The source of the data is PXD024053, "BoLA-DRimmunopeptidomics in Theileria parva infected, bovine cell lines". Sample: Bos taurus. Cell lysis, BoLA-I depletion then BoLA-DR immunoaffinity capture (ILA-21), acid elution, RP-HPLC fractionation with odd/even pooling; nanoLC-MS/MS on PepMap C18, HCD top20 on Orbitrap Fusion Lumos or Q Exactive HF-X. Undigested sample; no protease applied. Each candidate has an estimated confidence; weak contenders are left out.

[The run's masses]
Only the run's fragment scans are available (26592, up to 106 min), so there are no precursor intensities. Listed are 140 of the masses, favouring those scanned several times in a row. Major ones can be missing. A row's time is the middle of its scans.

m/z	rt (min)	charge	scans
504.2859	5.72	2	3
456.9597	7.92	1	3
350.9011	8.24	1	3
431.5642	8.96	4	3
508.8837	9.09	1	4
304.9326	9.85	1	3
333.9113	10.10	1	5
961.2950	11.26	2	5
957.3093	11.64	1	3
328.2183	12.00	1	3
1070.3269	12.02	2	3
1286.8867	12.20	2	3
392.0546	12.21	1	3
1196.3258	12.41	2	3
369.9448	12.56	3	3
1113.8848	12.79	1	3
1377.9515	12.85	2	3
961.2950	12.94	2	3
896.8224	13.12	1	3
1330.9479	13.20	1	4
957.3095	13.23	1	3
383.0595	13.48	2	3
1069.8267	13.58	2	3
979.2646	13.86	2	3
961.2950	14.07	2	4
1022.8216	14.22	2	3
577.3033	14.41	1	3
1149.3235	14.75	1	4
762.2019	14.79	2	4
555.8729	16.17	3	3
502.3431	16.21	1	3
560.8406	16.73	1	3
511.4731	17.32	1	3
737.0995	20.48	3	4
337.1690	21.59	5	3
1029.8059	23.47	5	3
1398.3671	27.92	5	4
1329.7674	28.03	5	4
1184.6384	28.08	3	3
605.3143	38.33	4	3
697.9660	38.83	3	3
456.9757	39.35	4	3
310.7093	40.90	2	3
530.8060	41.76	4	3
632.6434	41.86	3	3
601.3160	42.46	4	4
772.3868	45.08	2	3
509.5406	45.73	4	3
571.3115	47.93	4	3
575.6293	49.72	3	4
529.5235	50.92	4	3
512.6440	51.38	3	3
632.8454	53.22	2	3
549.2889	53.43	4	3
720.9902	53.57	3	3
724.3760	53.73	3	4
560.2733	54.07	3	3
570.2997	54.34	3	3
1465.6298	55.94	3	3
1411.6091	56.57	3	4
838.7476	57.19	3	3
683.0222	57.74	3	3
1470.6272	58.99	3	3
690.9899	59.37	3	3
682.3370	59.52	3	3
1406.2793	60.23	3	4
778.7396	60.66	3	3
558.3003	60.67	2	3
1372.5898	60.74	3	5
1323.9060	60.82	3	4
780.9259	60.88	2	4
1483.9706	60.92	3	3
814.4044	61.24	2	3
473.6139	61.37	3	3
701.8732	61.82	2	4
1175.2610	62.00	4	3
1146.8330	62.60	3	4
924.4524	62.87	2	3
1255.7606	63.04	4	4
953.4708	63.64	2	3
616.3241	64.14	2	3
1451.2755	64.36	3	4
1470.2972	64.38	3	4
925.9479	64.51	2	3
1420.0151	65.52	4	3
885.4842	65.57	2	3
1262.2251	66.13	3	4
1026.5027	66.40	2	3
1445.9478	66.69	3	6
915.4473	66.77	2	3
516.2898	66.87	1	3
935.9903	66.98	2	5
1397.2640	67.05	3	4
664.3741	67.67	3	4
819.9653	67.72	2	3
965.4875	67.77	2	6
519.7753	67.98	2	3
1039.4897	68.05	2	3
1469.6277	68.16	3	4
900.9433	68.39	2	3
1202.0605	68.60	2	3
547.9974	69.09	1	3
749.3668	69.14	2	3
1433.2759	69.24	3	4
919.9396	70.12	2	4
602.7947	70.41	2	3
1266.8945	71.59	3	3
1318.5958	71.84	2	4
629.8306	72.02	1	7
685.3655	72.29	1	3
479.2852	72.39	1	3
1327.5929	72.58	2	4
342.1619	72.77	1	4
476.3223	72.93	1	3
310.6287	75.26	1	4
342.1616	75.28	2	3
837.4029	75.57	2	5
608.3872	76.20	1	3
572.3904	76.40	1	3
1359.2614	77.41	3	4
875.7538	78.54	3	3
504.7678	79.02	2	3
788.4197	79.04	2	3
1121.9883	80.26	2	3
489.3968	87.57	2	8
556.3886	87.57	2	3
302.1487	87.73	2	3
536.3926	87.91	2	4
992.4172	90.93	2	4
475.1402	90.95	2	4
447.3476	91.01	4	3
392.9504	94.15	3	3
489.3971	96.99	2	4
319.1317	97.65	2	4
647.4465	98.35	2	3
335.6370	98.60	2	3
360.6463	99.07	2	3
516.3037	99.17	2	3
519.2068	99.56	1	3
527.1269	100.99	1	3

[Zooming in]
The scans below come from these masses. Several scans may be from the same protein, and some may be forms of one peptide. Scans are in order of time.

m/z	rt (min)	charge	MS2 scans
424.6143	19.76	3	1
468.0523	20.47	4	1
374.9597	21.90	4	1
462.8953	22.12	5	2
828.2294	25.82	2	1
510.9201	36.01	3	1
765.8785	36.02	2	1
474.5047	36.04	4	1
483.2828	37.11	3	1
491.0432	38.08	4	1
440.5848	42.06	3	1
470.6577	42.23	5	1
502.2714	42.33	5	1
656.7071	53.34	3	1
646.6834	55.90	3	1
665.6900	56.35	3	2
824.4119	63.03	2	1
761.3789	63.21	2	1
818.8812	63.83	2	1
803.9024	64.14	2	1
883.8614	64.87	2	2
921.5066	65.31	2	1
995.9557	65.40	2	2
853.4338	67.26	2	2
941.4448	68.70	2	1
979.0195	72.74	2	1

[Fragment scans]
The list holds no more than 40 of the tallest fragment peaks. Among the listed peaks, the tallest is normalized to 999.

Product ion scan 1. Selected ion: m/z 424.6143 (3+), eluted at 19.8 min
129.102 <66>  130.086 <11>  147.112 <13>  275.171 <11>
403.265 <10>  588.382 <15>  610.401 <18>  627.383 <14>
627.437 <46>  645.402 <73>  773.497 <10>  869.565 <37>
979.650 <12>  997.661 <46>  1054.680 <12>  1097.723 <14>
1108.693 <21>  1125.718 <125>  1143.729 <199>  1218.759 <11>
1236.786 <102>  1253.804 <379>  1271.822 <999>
Call: KRLTKGGKKGAK - 0.99
Fragment ions:
147.11	y1
275.17	y3
403.27	y4
588.38	y6
645.40	y7
773.50	y8
1143.73	y11
869.57	b8
997.66	b9
1054.68	b10
1125.72	b11
129.10	y1-H2O
130.09	y1-NH3
610.40	b5-NH3
979.65	b9-H2O
1108.69	b11-NH3
1097.72	a11
1271.82	precursor

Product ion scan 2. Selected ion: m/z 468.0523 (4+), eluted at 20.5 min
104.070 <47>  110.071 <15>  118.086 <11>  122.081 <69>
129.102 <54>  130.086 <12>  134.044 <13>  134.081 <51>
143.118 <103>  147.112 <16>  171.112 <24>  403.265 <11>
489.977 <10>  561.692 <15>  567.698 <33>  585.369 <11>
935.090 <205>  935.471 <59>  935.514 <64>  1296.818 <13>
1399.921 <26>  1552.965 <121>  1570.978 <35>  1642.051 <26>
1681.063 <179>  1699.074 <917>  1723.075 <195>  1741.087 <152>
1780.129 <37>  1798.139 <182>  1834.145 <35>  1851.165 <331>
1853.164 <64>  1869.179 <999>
Call: AVGKNKRLTKGGKKGAKK - 0.90
Fragment ions:
147.11	y1
403.27	y4
1399.92	y13
1642.05	y15
1699.07	y16
1798.14	y17
171.11	b2
1723.08	b17
129.10	y1-H2O
130.09	y1-NH3
1681.06	y16-H2O
1780.13	y17-H2O
143.12	a2
935.09	precursor^2
1869.18	precursor

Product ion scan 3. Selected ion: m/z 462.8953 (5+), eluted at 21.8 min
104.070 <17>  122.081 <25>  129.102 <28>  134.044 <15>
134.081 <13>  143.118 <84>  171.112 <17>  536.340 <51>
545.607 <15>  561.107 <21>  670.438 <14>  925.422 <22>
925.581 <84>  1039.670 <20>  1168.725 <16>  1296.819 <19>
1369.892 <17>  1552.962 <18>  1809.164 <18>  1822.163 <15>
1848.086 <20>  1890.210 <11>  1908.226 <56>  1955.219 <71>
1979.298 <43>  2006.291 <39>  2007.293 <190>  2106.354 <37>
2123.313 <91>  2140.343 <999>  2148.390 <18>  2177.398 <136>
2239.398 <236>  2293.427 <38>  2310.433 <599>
Compared with scan 2, the neutral mass is about 441.26 Da heavier. Recurring here: that scan's b2. Moved by the same mass: scan 2's y16 to 2140.34 (y20 here), y17 to 2239.40 (y21 here).
Call: AVGKNKRLTKGGKKGAKKKVVD - 0.90
Fragment ions:
134.04	y1
1955.22	y18
2140.34	y20
2239.40	y21
171.11	b2
1039.67	b20^2
2177.40	b21
2123.31	y20-NH3
143.12	a2
2310.43	precursor

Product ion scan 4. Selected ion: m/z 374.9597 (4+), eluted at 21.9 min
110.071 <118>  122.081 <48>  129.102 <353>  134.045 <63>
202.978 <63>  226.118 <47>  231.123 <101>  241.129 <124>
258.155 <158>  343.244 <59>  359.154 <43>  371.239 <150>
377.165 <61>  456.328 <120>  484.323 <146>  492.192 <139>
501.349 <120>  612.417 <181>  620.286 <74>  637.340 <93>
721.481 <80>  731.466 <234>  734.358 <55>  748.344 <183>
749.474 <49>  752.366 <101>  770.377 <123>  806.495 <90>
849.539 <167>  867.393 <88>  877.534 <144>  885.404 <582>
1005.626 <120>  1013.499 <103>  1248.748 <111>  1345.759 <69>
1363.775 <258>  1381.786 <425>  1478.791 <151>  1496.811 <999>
Call: TRILKHGAKDKDD - 0.99
Fragment ions:
134.05	y1
377.17	y3
492.19	y4
620.29	y5
748.34	y7
885.40	y8
1013.50	y9
258.16	b2
371.24	b3
484.32	b4
612.42	b5
749.47	b6
806.50	b7
877.53	b8
1005.63	b9
1248.75	b11
1363.78	b12
359.15	y3-H2O
867.39	y8-H2O
241.13	b2-NH3
731.47	b6-H2O
1345.76	b12-H2O
343.24	a3
456.33	a4
721.48	a6
849.54	a8
1496.81	precursor
110.07	imm(H)

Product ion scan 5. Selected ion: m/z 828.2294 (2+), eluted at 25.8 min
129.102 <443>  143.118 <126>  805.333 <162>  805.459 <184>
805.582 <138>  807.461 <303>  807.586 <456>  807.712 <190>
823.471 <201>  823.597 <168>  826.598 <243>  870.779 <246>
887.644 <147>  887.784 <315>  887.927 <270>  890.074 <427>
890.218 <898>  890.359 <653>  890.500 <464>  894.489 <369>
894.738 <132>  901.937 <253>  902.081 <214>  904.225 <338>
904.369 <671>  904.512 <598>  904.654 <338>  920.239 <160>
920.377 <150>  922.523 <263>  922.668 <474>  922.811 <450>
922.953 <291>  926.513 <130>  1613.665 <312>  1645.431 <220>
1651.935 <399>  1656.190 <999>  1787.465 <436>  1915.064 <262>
Call: unidentified

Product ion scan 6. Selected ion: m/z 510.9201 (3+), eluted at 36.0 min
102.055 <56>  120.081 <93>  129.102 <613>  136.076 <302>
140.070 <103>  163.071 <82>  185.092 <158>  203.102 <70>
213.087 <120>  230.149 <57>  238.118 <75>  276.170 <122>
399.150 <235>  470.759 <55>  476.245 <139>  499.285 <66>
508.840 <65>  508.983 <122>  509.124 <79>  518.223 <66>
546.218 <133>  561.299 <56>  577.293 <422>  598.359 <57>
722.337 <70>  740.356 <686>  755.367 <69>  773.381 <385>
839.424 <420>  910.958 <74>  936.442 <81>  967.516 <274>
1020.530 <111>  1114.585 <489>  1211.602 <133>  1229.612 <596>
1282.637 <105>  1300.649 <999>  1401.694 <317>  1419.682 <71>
Call: ETADFKVYTKGAGSG - 0.99
Fragment ions:
163.07	y2
476.25	y6
577.29	y7
740.36	y8
839.42	y9
967.52	y10
1114.59	y11
1229.61	y12
1300.65	y13
1401.69	y14
1211.60	y12-H2O
1282.64	y13-H2O
213.09	b2-H2O
399.15	b4-H2O
546.22	b5-H2O
773.38	b7-H2O
936.44	b8-H2O
102.06	a1
203.10	a2
230.15	int(TK)
276.17	int(FK)
120.08	imm(F)
136.08	imm(Y)

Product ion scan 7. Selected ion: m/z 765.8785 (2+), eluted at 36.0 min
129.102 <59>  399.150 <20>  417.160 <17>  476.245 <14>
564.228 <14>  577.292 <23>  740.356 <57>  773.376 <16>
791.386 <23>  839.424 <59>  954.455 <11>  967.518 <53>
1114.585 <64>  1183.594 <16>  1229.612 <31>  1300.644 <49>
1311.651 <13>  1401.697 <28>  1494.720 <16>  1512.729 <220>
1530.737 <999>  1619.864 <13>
The same neutral mass as scan 6, in a different charge state and at about the same time. Recurring here: scan 6's y7, y8, y9, y10, y11, y12, y13 and y14.
Call: ETADFKVYTKGAGSG - 0.99
Fragment ions:
476.25	y6
577.29	y7
740.36	y8
839.42	y9
967.52	y10
1114.59	y11
1229.61	y12
1300.64	y13
1401.70	y14
417.16	b4
564.23	b5
791.39	b7
954.46	b8
1183.59	b10
1311.65	b12
399.15	b4-H2O
773.38	b7-H2O
1530.74	precursor

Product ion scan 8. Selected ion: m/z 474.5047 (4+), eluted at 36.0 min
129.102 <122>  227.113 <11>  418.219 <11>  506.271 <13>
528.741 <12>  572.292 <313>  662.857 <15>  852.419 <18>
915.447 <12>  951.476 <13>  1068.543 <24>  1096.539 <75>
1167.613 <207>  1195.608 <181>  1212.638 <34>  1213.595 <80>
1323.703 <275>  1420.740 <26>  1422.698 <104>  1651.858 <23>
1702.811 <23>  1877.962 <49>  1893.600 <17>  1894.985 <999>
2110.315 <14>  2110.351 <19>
Call: VGETKGKEPAPTQPAQTR - 0.40
Fragment ions:
1195.61	b12
1323.70	b13
1420.74	b14
852.42	b17-NH3^2
129.10	a2

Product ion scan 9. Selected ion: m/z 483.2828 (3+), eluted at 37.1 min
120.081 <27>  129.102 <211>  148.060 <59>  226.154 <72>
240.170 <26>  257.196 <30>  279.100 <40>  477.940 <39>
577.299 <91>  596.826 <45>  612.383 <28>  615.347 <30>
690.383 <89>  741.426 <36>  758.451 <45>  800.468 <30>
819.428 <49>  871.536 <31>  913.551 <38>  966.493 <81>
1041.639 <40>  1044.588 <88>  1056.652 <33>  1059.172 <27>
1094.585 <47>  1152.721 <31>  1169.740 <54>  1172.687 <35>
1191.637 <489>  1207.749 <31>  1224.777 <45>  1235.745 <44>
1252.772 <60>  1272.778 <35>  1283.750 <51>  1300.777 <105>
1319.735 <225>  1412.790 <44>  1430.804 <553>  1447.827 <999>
Call: KKPKFELGKLME - 0.99
Fragment ions:
148.06	y1
279.10	y2
577.30	y5
690.38	y6
819.43	y7
966.49	y8
1094.59	y9
1191.64	y10
1319.74	y11
257.20	b2
129.10	b2^2
758.45	b6
871.54	b7
1056.65	b9
1169.74	b10
1300.78	b11
240.17	b2-NH3
612.38	b5-NH3
741.43	b6-NH3
1152.72	b10-NH3
1283.75	b11-NH3
1272.78	a11
1447.83	precursor
226.15	int(KP)
615.35	int(PKFEL)
120.08	imm(F)

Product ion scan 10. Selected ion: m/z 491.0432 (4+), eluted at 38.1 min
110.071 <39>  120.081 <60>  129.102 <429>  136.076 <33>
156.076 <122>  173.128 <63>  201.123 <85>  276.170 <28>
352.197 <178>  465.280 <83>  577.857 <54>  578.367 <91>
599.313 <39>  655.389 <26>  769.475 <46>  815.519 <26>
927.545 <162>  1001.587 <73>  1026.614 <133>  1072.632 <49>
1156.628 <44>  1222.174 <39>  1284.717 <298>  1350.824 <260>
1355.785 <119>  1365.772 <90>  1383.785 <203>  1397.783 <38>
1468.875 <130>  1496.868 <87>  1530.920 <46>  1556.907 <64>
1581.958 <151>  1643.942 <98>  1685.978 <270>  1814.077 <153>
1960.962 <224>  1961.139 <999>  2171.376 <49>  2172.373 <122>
Call: FKKTFRQYGKVLIPVH - 0.99
Fragment ions:
156.08	y1
352.20	y3
465.28	y4
578.37	y5
655.39	y11^2
1685.98	y14
1814.08	y15
276.17	b2
1156.63	b9
1284.72	b10
1383.79	b11
1496.87	b12
1365.77	b11-H2O
1355.79	a11
1468.88	a12
1961.14	precursor
110.07	imm(H)
120.08	imm(F)
136.08	imm(Y)

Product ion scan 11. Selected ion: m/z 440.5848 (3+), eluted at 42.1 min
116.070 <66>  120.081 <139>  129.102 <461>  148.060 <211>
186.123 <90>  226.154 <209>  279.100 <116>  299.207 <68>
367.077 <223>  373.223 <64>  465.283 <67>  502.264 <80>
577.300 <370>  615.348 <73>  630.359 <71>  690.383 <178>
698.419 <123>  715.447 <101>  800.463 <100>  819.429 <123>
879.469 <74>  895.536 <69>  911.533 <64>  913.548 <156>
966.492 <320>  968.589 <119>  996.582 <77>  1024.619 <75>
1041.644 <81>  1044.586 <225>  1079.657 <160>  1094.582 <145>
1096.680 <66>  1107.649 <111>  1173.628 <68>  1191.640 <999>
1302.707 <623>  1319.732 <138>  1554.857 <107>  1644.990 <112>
Compared with scan 9, this peptide measures about 128.09 Da lighter. The peaks in common include scan 9's y1, y2, y5, y6, y7, y8, y9 and y10. Shifted by that mass: that scan's b6 to 630.36 (b5 here), b10 to 1041.64 (b9 here).
Call: KPKFELGKLME - 0.99
Fragment ions:
148.06	y1
279.10	y2
577.30	y5
690.38	y6
819.43	y7
966.49	y8
1094.58	y9
1191.64	y10
226.15	b2
630.36	b5
800.46	b7
1041.64	b9
502.26	y4-H2O
1173.63	y10-H2O
911.53	b8-NH3
1024.62	b9-NH3
1319.73	precursor
186.12	int(GK)
299.21	int(LGK)
373.22	int(PKF)
615.35	int(PKFEL)
120.08	imm(F)

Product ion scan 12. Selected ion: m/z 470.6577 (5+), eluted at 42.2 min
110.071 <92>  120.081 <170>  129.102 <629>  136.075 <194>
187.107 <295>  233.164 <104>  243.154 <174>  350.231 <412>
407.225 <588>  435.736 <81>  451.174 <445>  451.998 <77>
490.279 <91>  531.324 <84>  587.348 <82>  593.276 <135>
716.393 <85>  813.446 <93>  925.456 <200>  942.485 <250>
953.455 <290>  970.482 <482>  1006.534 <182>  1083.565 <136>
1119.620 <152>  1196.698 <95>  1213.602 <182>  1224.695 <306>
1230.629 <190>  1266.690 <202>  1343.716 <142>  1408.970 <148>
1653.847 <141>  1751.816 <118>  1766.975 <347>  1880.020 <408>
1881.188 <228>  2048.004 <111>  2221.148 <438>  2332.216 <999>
Call: KTQRDGFHIFIVSVKTEKTD - 0.90
Fragment ions:
593.28	y5
1006.53	y9
1119.62	y10
1266.69	y11
2221.15	y19
970.48	b8
1083.57	b9
1230.63	b10
1343.72	b11
953.46	b8-NH3
1213.60	b10-NH3
942.49	a8
110.07	imm(H)
120.08	imm(F)

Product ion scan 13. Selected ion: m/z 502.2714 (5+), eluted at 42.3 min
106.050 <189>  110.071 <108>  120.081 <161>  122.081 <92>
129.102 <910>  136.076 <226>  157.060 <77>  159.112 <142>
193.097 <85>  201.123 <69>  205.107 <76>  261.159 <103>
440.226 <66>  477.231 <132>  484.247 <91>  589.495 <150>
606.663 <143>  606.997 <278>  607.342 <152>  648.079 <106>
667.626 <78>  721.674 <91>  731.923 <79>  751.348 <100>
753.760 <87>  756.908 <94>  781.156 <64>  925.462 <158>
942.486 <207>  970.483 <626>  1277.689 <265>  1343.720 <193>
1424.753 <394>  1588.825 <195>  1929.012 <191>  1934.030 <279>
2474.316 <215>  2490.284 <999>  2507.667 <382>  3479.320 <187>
Relative to scan 12, this peptide measures about 158.07 Da heavier. Shared peaks include scan 12's b8 and b11. Moved by the same mass: scan 12's y5 to 751.35 (y7 here), y10 to 1277.69 (y12 here), y11 to 1424.75 (y13 here).
Call: KTQRDGFHIFIVSVKTEKTDAS - 0.90
Fragment ions:
106.05	y1
751.35	y7
440.23	y8^2
1277.69	y12
1424.75	y13
970.48	b8
1343.72	b11
477.23	b8-NH3^2
756.91	b13-NH3^2
942.49	a8
110.07	imm(H)
120.08	imm(F)

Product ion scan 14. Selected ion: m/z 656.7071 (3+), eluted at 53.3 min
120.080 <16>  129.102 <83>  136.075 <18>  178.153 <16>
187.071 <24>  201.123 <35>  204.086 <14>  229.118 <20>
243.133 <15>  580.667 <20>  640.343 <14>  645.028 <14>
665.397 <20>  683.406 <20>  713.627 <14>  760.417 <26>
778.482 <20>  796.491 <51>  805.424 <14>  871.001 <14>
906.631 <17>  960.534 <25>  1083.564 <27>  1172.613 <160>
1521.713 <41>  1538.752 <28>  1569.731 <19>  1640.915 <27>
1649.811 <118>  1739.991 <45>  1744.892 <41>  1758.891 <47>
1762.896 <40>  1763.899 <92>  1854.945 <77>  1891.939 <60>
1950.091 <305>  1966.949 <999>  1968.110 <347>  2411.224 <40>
Call: EVVNKLIPDSIGKDIEKA - 0.90
Fragment ions:
760.42	y7
960.53	y9
1172.61	y11
1640.92	y15
1739.99	y16
580.67	y16^3
229.12	b2
683.41	b6
796.49	b7
665.40	b6-H2O
778.48	b7-H2O
201.12	a2

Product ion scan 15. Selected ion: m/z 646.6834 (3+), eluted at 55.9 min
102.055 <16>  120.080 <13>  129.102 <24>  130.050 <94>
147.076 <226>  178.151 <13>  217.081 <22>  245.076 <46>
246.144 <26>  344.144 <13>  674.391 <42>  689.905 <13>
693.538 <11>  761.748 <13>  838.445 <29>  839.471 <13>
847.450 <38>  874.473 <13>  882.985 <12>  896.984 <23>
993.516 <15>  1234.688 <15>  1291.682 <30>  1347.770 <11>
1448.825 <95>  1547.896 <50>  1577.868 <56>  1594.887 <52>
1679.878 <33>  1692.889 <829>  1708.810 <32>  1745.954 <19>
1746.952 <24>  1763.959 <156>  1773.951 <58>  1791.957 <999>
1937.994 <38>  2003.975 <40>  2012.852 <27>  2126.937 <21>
Call: DEVAFRKFKLITEDVQ - 0.99
Fragment ions:
147.08	y1
246.14	y2
1594.89	y13
245.08	b2
344.14	b3
993.52	b8
1234.69	b10
1347.77	b11
674.39	b11^2
1448.83	b12
1577.87	b13
1692.89	b14
1791.96	b15
130.05	y1-NH3
1773.95	b15-H2O
217.08	a2
1763.96	a15
102.06	imm(E)
120.08	imm(F)

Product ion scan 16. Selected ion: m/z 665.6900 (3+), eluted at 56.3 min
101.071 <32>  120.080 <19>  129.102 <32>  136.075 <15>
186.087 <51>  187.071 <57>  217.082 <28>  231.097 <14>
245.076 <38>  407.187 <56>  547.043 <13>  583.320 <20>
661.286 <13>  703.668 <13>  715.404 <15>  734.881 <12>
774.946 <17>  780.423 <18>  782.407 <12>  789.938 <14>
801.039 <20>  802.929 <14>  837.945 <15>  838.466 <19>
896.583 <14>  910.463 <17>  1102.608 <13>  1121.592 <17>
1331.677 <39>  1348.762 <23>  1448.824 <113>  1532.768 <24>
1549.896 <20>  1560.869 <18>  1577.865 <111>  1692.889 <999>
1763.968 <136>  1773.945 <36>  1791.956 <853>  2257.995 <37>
Compared with scan 15, this peptide measures about 57.02 Da heavier. Shared peaks include scan 15's b2, b12, b13, b14 and b15.
Call: DEVAFRKFKLITEDVQG - 0.90
Fragment ions:
245.08	b2
1448.82	b12
1577.87	b13
1692.89	b14
1791.96	b15
186.09	y2-H2O
187.07	y2-NH3
780.42	b13-H2O^2
837.95	b14-H2O^2
1773.95	b15-H2O
217.08	a2
1763.97	a15
231.10	int(TE)
101.07	imm(Q)
120.08	imm(F)

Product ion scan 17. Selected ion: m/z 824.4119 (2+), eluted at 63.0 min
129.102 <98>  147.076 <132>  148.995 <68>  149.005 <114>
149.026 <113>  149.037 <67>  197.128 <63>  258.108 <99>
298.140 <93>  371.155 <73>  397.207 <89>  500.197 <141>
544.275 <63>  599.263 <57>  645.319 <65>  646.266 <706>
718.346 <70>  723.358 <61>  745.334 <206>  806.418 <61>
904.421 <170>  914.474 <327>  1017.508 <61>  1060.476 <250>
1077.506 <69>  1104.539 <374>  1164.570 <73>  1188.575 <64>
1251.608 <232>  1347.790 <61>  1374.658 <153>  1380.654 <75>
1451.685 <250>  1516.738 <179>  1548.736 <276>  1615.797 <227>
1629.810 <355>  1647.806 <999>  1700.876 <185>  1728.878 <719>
Call: VPAEFSIWTREAGAGG - 0.99
Fragment ions:
718.35	y8
904.42	y9
1017.51	y10
1104.54	y11
1251.61	y12
1380.65	y13
1451.69	y14
1548.74	y15
197.13	b2
397.21	b4
544.28	b5
1647.81	precursor
258.11	int(EAG)
298.14	int(PAE)
645.32	int(PAEFSI)

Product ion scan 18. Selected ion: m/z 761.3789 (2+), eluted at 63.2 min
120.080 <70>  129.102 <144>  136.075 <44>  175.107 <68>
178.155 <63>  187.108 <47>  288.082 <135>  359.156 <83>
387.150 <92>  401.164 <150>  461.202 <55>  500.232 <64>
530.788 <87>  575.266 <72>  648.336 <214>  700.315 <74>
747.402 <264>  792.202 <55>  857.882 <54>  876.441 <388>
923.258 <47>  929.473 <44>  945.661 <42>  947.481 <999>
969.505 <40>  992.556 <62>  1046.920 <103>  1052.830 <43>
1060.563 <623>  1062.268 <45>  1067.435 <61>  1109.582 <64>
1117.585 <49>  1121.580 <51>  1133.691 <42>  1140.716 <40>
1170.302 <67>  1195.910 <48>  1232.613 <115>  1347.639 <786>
Call: KSADFVVEAIGDDVG - 0.99
Fragment ions:
175.11	y2
575.27	y6
648.34	b6
747.40	b7
876.44	b8
947.48	b9
1060.56	b10
530.79	b10^2
1117.59	b11
1232.61	b12
1347.64	b13
387.15	y4-H2O
929.47	b9-H2O
288.08	int(GDD)
401.16	int(IGDD)
120.08	imm(F)

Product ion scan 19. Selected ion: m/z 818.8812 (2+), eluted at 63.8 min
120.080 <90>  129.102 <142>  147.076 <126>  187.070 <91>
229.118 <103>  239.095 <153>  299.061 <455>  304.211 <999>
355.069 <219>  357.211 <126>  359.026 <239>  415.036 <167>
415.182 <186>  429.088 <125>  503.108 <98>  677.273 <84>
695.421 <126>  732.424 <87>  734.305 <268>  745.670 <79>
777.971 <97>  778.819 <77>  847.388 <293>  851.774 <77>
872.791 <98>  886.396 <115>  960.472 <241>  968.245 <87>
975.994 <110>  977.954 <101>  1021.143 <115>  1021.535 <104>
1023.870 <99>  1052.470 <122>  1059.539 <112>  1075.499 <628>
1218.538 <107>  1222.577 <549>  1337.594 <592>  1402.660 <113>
Call: ADIDFDIIRNDNDT - 0.99
Fragment ions:
734.31	y6
847.39	y7
960.47	y8
1075.50	y9
1222.58	y10
1337.59	y11
187.07	b2
415.18	b4
677.27	b6
1059.54	b9
1402.66	b12
229.12	int(DI)
120.08	imm(F)

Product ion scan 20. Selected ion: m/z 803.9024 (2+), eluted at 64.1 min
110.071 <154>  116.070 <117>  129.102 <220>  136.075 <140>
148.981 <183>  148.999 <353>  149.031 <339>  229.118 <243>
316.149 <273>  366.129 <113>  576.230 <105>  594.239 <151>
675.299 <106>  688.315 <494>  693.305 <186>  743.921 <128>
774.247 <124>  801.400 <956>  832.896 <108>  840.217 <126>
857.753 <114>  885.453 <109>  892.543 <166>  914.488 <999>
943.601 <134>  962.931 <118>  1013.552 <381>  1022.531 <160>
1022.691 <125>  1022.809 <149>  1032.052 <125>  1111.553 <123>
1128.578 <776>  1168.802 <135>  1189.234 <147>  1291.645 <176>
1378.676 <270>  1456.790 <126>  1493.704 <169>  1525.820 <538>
Call: IDSYDVIIRMNNGP - 0.99
Fragment ions:
116.07	y1
688.32	y6
801.40	y7
914.49	y8
1013.55	y9
1128.58	y10
1291.65	y11
1378.68	y12
1493.70	y13
229.12	b2
316.15	b3
594.24	b5
693.31	b6
1111.55	y10-NH3
576.23	b5-H2O
675.30	b6-H2O
366.13	int(DSY)
136.08	imm(Y)

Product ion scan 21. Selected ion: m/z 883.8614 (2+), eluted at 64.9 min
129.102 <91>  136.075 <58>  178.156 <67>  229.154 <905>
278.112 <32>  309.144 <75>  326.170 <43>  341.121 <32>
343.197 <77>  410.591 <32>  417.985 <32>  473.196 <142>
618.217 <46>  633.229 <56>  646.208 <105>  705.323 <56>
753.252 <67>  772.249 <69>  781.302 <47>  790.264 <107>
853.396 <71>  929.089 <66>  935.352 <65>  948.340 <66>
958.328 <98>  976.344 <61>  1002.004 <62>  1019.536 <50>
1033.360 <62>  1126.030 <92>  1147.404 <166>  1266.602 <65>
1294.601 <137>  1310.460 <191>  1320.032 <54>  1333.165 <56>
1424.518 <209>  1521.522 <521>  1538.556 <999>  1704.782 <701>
Call: DDHDYGSWGNYNNPL - 0.99
Fragment ions:
229.15	y2
343.20	y3
646.21	b5
790.26	b7
976.34	b8
1033.36	b9
1147.40	b10
1310.46	b11
1424.52	b12
1538.56	b13
326.17	y3-NH3
772.25	b7-H2O
958.33	b8-H2O
1521.52	b13-NH3
618.22	a5
948.34	a8
278.11	int(NY)
136.08	imm(Y)

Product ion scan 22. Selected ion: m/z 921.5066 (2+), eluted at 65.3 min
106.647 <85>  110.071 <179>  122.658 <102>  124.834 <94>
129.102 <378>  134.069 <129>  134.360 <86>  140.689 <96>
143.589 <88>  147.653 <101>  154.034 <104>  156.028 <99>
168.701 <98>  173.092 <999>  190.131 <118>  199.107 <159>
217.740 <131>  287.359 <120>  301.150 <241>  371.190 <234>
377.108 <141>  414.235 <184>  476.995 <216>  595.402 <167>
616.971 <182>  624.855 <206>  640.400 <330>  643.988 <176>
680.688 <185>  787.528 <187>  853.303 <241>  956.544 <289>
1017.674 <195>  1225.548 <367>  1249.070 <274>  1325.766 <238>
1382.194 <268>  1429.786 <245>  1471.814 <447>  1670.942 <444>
Call: SGGVILIWSKTTVEPTPG - 0.85
Fragment ions:
173.09	y2
371.19	y4
301.15	b4
414.24	b5
640.40	b7
1471.81	b14

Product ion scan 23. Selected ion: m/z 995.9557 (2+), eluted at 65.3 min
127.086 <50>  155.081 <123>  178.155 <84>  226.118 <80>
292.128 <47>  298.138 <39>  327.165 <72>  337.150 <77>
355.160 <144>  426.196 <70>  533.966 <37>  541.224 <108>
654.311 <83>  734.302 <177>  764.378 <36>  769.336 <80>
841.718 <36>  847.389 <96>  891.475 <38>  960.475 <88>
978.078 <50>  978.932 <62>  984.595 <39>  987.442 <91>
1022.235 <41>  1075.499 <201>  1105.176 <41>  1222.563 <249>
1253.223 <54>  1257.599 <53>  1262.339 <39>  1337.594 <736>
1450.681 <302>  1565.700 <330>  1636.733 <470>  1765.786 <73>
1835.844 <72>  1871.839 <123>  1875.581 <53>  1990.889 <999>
Compared with scan 19, the neutral mass is about 354.15 Da heavier. Shared peaks include that scan's y6, y7, y8, y9, y10 and y11. Shifted by that mass: that scan's b2 to 541.22 (b6 here), b4 to 769.34 (b8 here).
Call: GPAEADIDFDIIRNDNDT - 0.99
Fragment ions:
734.30	y6
847.39	y7
960.48	y8
1075.50	y9
1222.56	y10
1337.59	y11
1450.68	y12
1565.70	y13
1636.73	y14
1765.79	y15
155.08	b2
226.12	b3
355.16	b4
426.20	b5
541.22	b6
654.31	b7
769.34	b8
1257.60	b12
764.38	b14^2
1871.84	b17
337.15	b4-H2O
127.09	a2
327.17	a4
987.44	precursor-NH3^2
1990.89	precursor
298.14	int(PAE)

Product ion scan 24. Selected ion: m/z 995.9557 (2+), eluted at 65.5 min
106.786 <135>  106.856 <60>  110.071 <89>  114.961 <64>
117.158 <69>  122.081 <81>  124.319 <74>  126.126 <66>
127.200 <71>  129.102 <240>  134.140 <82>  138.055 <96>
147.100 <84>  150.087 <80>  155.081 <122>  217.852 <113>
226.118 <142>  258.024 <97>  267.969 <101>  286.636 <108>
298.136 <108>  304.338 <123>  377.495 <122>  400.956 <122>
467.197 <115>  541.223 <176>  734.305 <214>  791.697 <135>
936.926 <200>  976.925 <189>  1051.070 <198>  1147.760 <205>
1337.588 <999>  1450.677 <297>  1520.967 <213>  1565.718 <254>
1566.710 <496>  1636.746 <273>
Same precursor as scan 23 and at about the same time. Shared peaks include that scan's b2, b3, b6, y6, y11, y12, y13 and y14.
Call: GPAEADIDFDIIRNDNDT - 0.90
Fragment ions:
734.31	y6
1337.59	y11
1450.68	y12
1565.72	y13
1636.75	y14
155.08	b2
226.12	b3
541.22	b6
298.14	int(PAE)

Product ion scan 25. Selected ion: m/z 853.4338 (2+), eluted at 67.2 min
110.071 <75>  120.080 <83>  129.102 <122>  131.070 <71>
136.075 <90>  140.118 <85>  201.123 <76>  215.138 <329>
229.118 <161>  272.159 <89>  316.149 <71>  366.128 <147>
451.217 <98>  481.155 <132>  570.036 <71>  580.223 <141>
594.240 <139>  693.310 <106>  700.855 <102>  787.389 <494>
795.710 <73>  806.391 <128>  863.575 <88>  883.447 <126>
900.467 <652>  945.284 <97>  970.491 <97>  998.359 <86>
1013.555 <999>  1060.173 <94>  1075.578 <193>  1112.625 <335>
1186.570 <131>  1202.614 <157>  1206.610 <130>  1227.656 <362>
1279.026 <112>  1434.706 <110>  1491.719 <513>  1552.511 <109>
Compared with scan 20, this peptide measures about 99.06 Da heavier. The peaks in common include that scan's b2, b3, b5 and b6. Shifted by that mass: scan 20's y1 to 215.14 (y2 here), y6 to 787.39 (y7 here), y7 to 900.47 (y8 here), y8 to 1013.56 (y9 here), y9 to 1112.63 (y10 here).
Call: IDSYDVIIRMNNGPV - 0.99
Fragment ions:
215.14	y2
272.16	y3
787.39	y7
900.47	y8
1013.56	y9
1112.63	y10
1227.66	y11
229.12	b2
316.15	b3
594.24	b5
693.31	b6
806.39	b7
1075.58	b9
1206.61	b10
1434.71	b12
1491.72	b13
883.45	y8-NH3
201.12	a2
366.13	int(DSY)
481.16	int(DSYD)
136.08	imm(Y)

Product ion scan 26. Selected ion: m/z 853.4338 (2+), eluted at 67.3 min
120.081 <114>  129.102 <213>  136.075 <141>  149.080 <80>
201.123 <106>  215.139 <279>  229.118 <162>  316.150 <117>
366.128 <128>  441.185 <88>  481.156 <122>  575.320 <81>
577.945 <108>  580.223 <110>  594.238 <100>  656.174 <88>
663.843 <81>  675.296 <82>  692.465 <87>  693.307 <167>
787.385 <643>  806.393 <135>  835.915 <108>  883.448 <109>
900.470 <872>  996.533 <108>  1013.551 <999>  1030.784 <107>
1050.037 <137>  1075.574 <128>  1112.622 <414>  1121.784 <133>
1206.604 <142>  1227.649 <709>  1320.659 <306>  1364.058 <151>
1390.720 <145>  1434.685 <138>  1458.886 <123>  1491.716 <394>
Same precursor as scan 25 and at about the same time. Recurring here: scan 25's b9, b13, y2, y7, y8, y9, y10 and y11.
Call: IDSYDVIIRMNNGPV - 0.99
Fragment ions:
215.14	y2
787.39	y7
900.47	y8
1013.55	y9
1112.62	y10
1227.65	y11
1390.72	y12
229.12	b2
316.15	b3
594.24	b5
693.31	b6
806.39	b7
1075.57	b9
1320.66	b11
1491.72	b13
883.45	y8-NH3
996.53	y9-NH3
675.30	b6-H2O
201.12	a2
366.13	int(DSY)
481.16	int(DSYD)
136.08	imm(Y)

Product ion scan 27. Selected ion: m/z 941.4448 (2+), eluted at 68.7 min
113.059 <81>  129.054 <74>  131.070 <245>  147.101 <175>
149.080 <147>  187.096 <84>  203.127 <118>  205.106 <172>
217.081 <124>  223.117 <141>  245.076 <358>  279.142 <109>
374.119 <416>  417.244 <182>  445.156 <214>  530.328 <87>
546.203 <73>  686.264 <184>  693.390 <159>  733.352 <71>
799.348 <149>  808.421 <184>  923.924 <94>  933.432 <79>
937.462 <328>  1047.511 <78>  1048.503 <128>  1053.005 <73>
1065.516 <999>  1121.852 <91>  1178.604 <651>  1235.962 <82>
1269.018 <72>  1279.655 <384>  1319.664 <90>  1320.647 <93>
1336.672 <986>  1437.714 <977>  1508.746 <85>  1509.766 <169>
Call: DEEATGTIQEDYLREL - 0.99
Fragment ions:
417.24	y3
530.33	y4
693.39	y5
808.42	y6
937.46	y7
1065.52	y8
1178.60	y9
1279.66	y10
1336.67	y11
1437.71	y12
1508.75	y13
245.08	b2
374.12	b3
445.16	b4
546.20	b5
1047.51	y8-H2O
1048.50	y8-NH3
686.26	b7-H2O
799.35	b8-H2O
217.08	a2

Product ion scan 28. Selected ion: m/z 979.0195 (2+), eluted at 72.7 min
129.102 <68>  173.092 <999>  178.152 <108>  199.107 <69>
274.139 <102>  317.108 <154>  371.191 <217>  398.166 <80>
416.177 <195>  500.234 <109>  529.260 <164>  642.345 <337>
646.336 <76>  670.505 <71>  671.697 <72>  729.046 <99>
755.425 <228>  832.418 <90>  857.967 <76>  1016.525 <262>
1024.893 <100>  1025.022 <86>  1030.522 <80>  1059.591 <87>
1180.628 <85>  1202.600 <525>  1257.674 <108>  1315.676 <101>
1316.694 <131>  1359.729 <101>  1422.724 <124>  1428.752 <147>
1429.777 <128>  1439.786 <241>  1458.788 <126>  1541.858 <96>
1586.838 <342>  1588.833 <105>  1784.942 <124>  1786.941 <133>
Compared with scan 22, this peptide measures about 115.03 Da heavier. The peaks in common include that scan's y2 and y4. Shifted by that mass: scan 22's b4 to 416.18 (b5 here), b5 to 529.26 (b6 here), b7 to 755.43 (b8 here), b14 to 1586.84 (b15 here).
Call: DSGGVILIWSKTTVEPTPG - 0.99
Fragment ions:
173.09	y2
274.14	y3
371.19	y4
500.23	y5
1016.53	y10
1202.60	y11
1315.68	y12
1541.86	y14
317.11	b4
416.18	b5
529.26	b6
642.35	b7
755.43	b8
1257.67	b12
1586.84	b15
1784.94	b17
398.17	b5-H2O
1439.79	b14-H2O
199.11	int(PT)

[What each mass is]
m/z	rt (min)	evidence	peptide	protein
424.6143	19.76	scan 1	KRLTKGGKKGAK	RPS3A
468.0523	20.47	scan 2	AVGKNKRLTKGGKKGAKK	RPS3A
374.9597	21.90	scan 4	TRILKHGAKDKDD	MYL9 (or a close relative)
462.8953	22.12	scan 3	AVGKNKRLTKGGKKGAKKKVVD	RPS3A
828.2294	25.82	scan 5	unlabelled	-
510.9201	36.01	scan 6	ETADFKVYTKGAGSG	FLNA
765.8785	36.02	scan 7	ETADFKVYTKGAGSG	FLNA
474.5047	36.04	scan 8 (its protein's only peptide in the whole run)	VGETKGKEPAPTQPAQTR (only a guess)	MAST4, if the peptide is right (rests on one peptide)
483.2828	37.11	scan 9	KKPKFELGKLME	RPS3A
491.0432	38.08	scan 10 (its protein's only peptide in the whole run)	FKKTFRQYGKVLIPVH	FAM210A (rests on one peptide)
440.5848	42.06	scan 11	KPKFELGKLME	RPS3A
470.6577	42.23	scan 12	KTQRDGFHIFIVSVKTEKTD	TMEM87B
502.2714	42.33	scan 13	KTQRDGFHIFIVSVKTEKTDAS	TMEM87B
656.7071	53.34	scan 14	EVVNKLIPDSIGKDIEKA	RPS3A
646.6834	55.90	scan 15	DEVAFRKFKLITEDVQ	RPS3A
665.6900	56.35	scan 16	DEVAFRKFKLITEDVQG	RPS3A
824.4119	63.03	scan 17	VPAEFSIWTREAGAGG	FLNA
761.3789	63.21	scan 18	KSADFVVEAIGDDVG	FLNA
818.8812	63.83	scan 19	ADIDFDIIRNDNDT	FLNA
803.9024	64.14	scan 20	IDSYDVIIRMNNGP	ST3GAL6
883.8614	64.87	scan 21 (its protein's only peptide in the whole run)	DDHDYGSWGNYNNPL	PARM1 (rests on one peptide)
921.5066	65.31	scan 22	SGGVILIWSKTTVEPTPG	EML4
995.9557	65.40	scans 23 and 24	GPAEADIDFDIIRNDNDT	FLNA
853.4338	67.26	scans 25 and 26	IDSYDVIIRMNNGPV	ST3GAL6
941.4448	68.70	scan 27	DEEATGTIQEDYLREL	MYL9 (or a close relative)
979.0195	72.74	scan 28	DSGGVILIWSKTTVEPTPG	EML4

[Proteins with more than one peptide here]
- Scans 1, 2, 3, 9, 11, 14, 15 and 16: 8 peptides of Small ribosomal subunit protein eS1 (RPS3A, Q56JV9). These scans cover residues 2-23, 77-93, 183-200 and 219-230 of its 264 residues.
- Scans 4 and 27: 2 peptides of Myosin regulatory light polypeptide 9 (MYL9, Q5E9E2). These scans cover residues 111-126 and 160-172 of its 172 residues. Each could also come from a close relative.
- Scans 6, 7, 17, 18, 19, 23 and 24: 5 peptides of Filamin A (FLNA, F1N169). These scans cover residues 499-513, 593-607, 816-833 and 2255-2270 of its 2647 residues.
- Scans 12 and 13: 2 peptides of Transmembrane protein 87B (TMEM87B, A0A3Q1M2U6). These scans cover residues 172-193 of its 555 residues.
- Scans 20, 25 and 26: 2 peptides of Type 2 lactosamine alpha-2,3-sialyltransferase (ST3GAL6, Q6H8M7). These scans cover residues 136-150 of its 331 residues.
- Scans 22 and 28: 2 peptides of Echinoderm microtubule-associated protein-like 4 (EML4, A0AAA9S0H3). These scans cover residues 502-520 of its 1009 residues.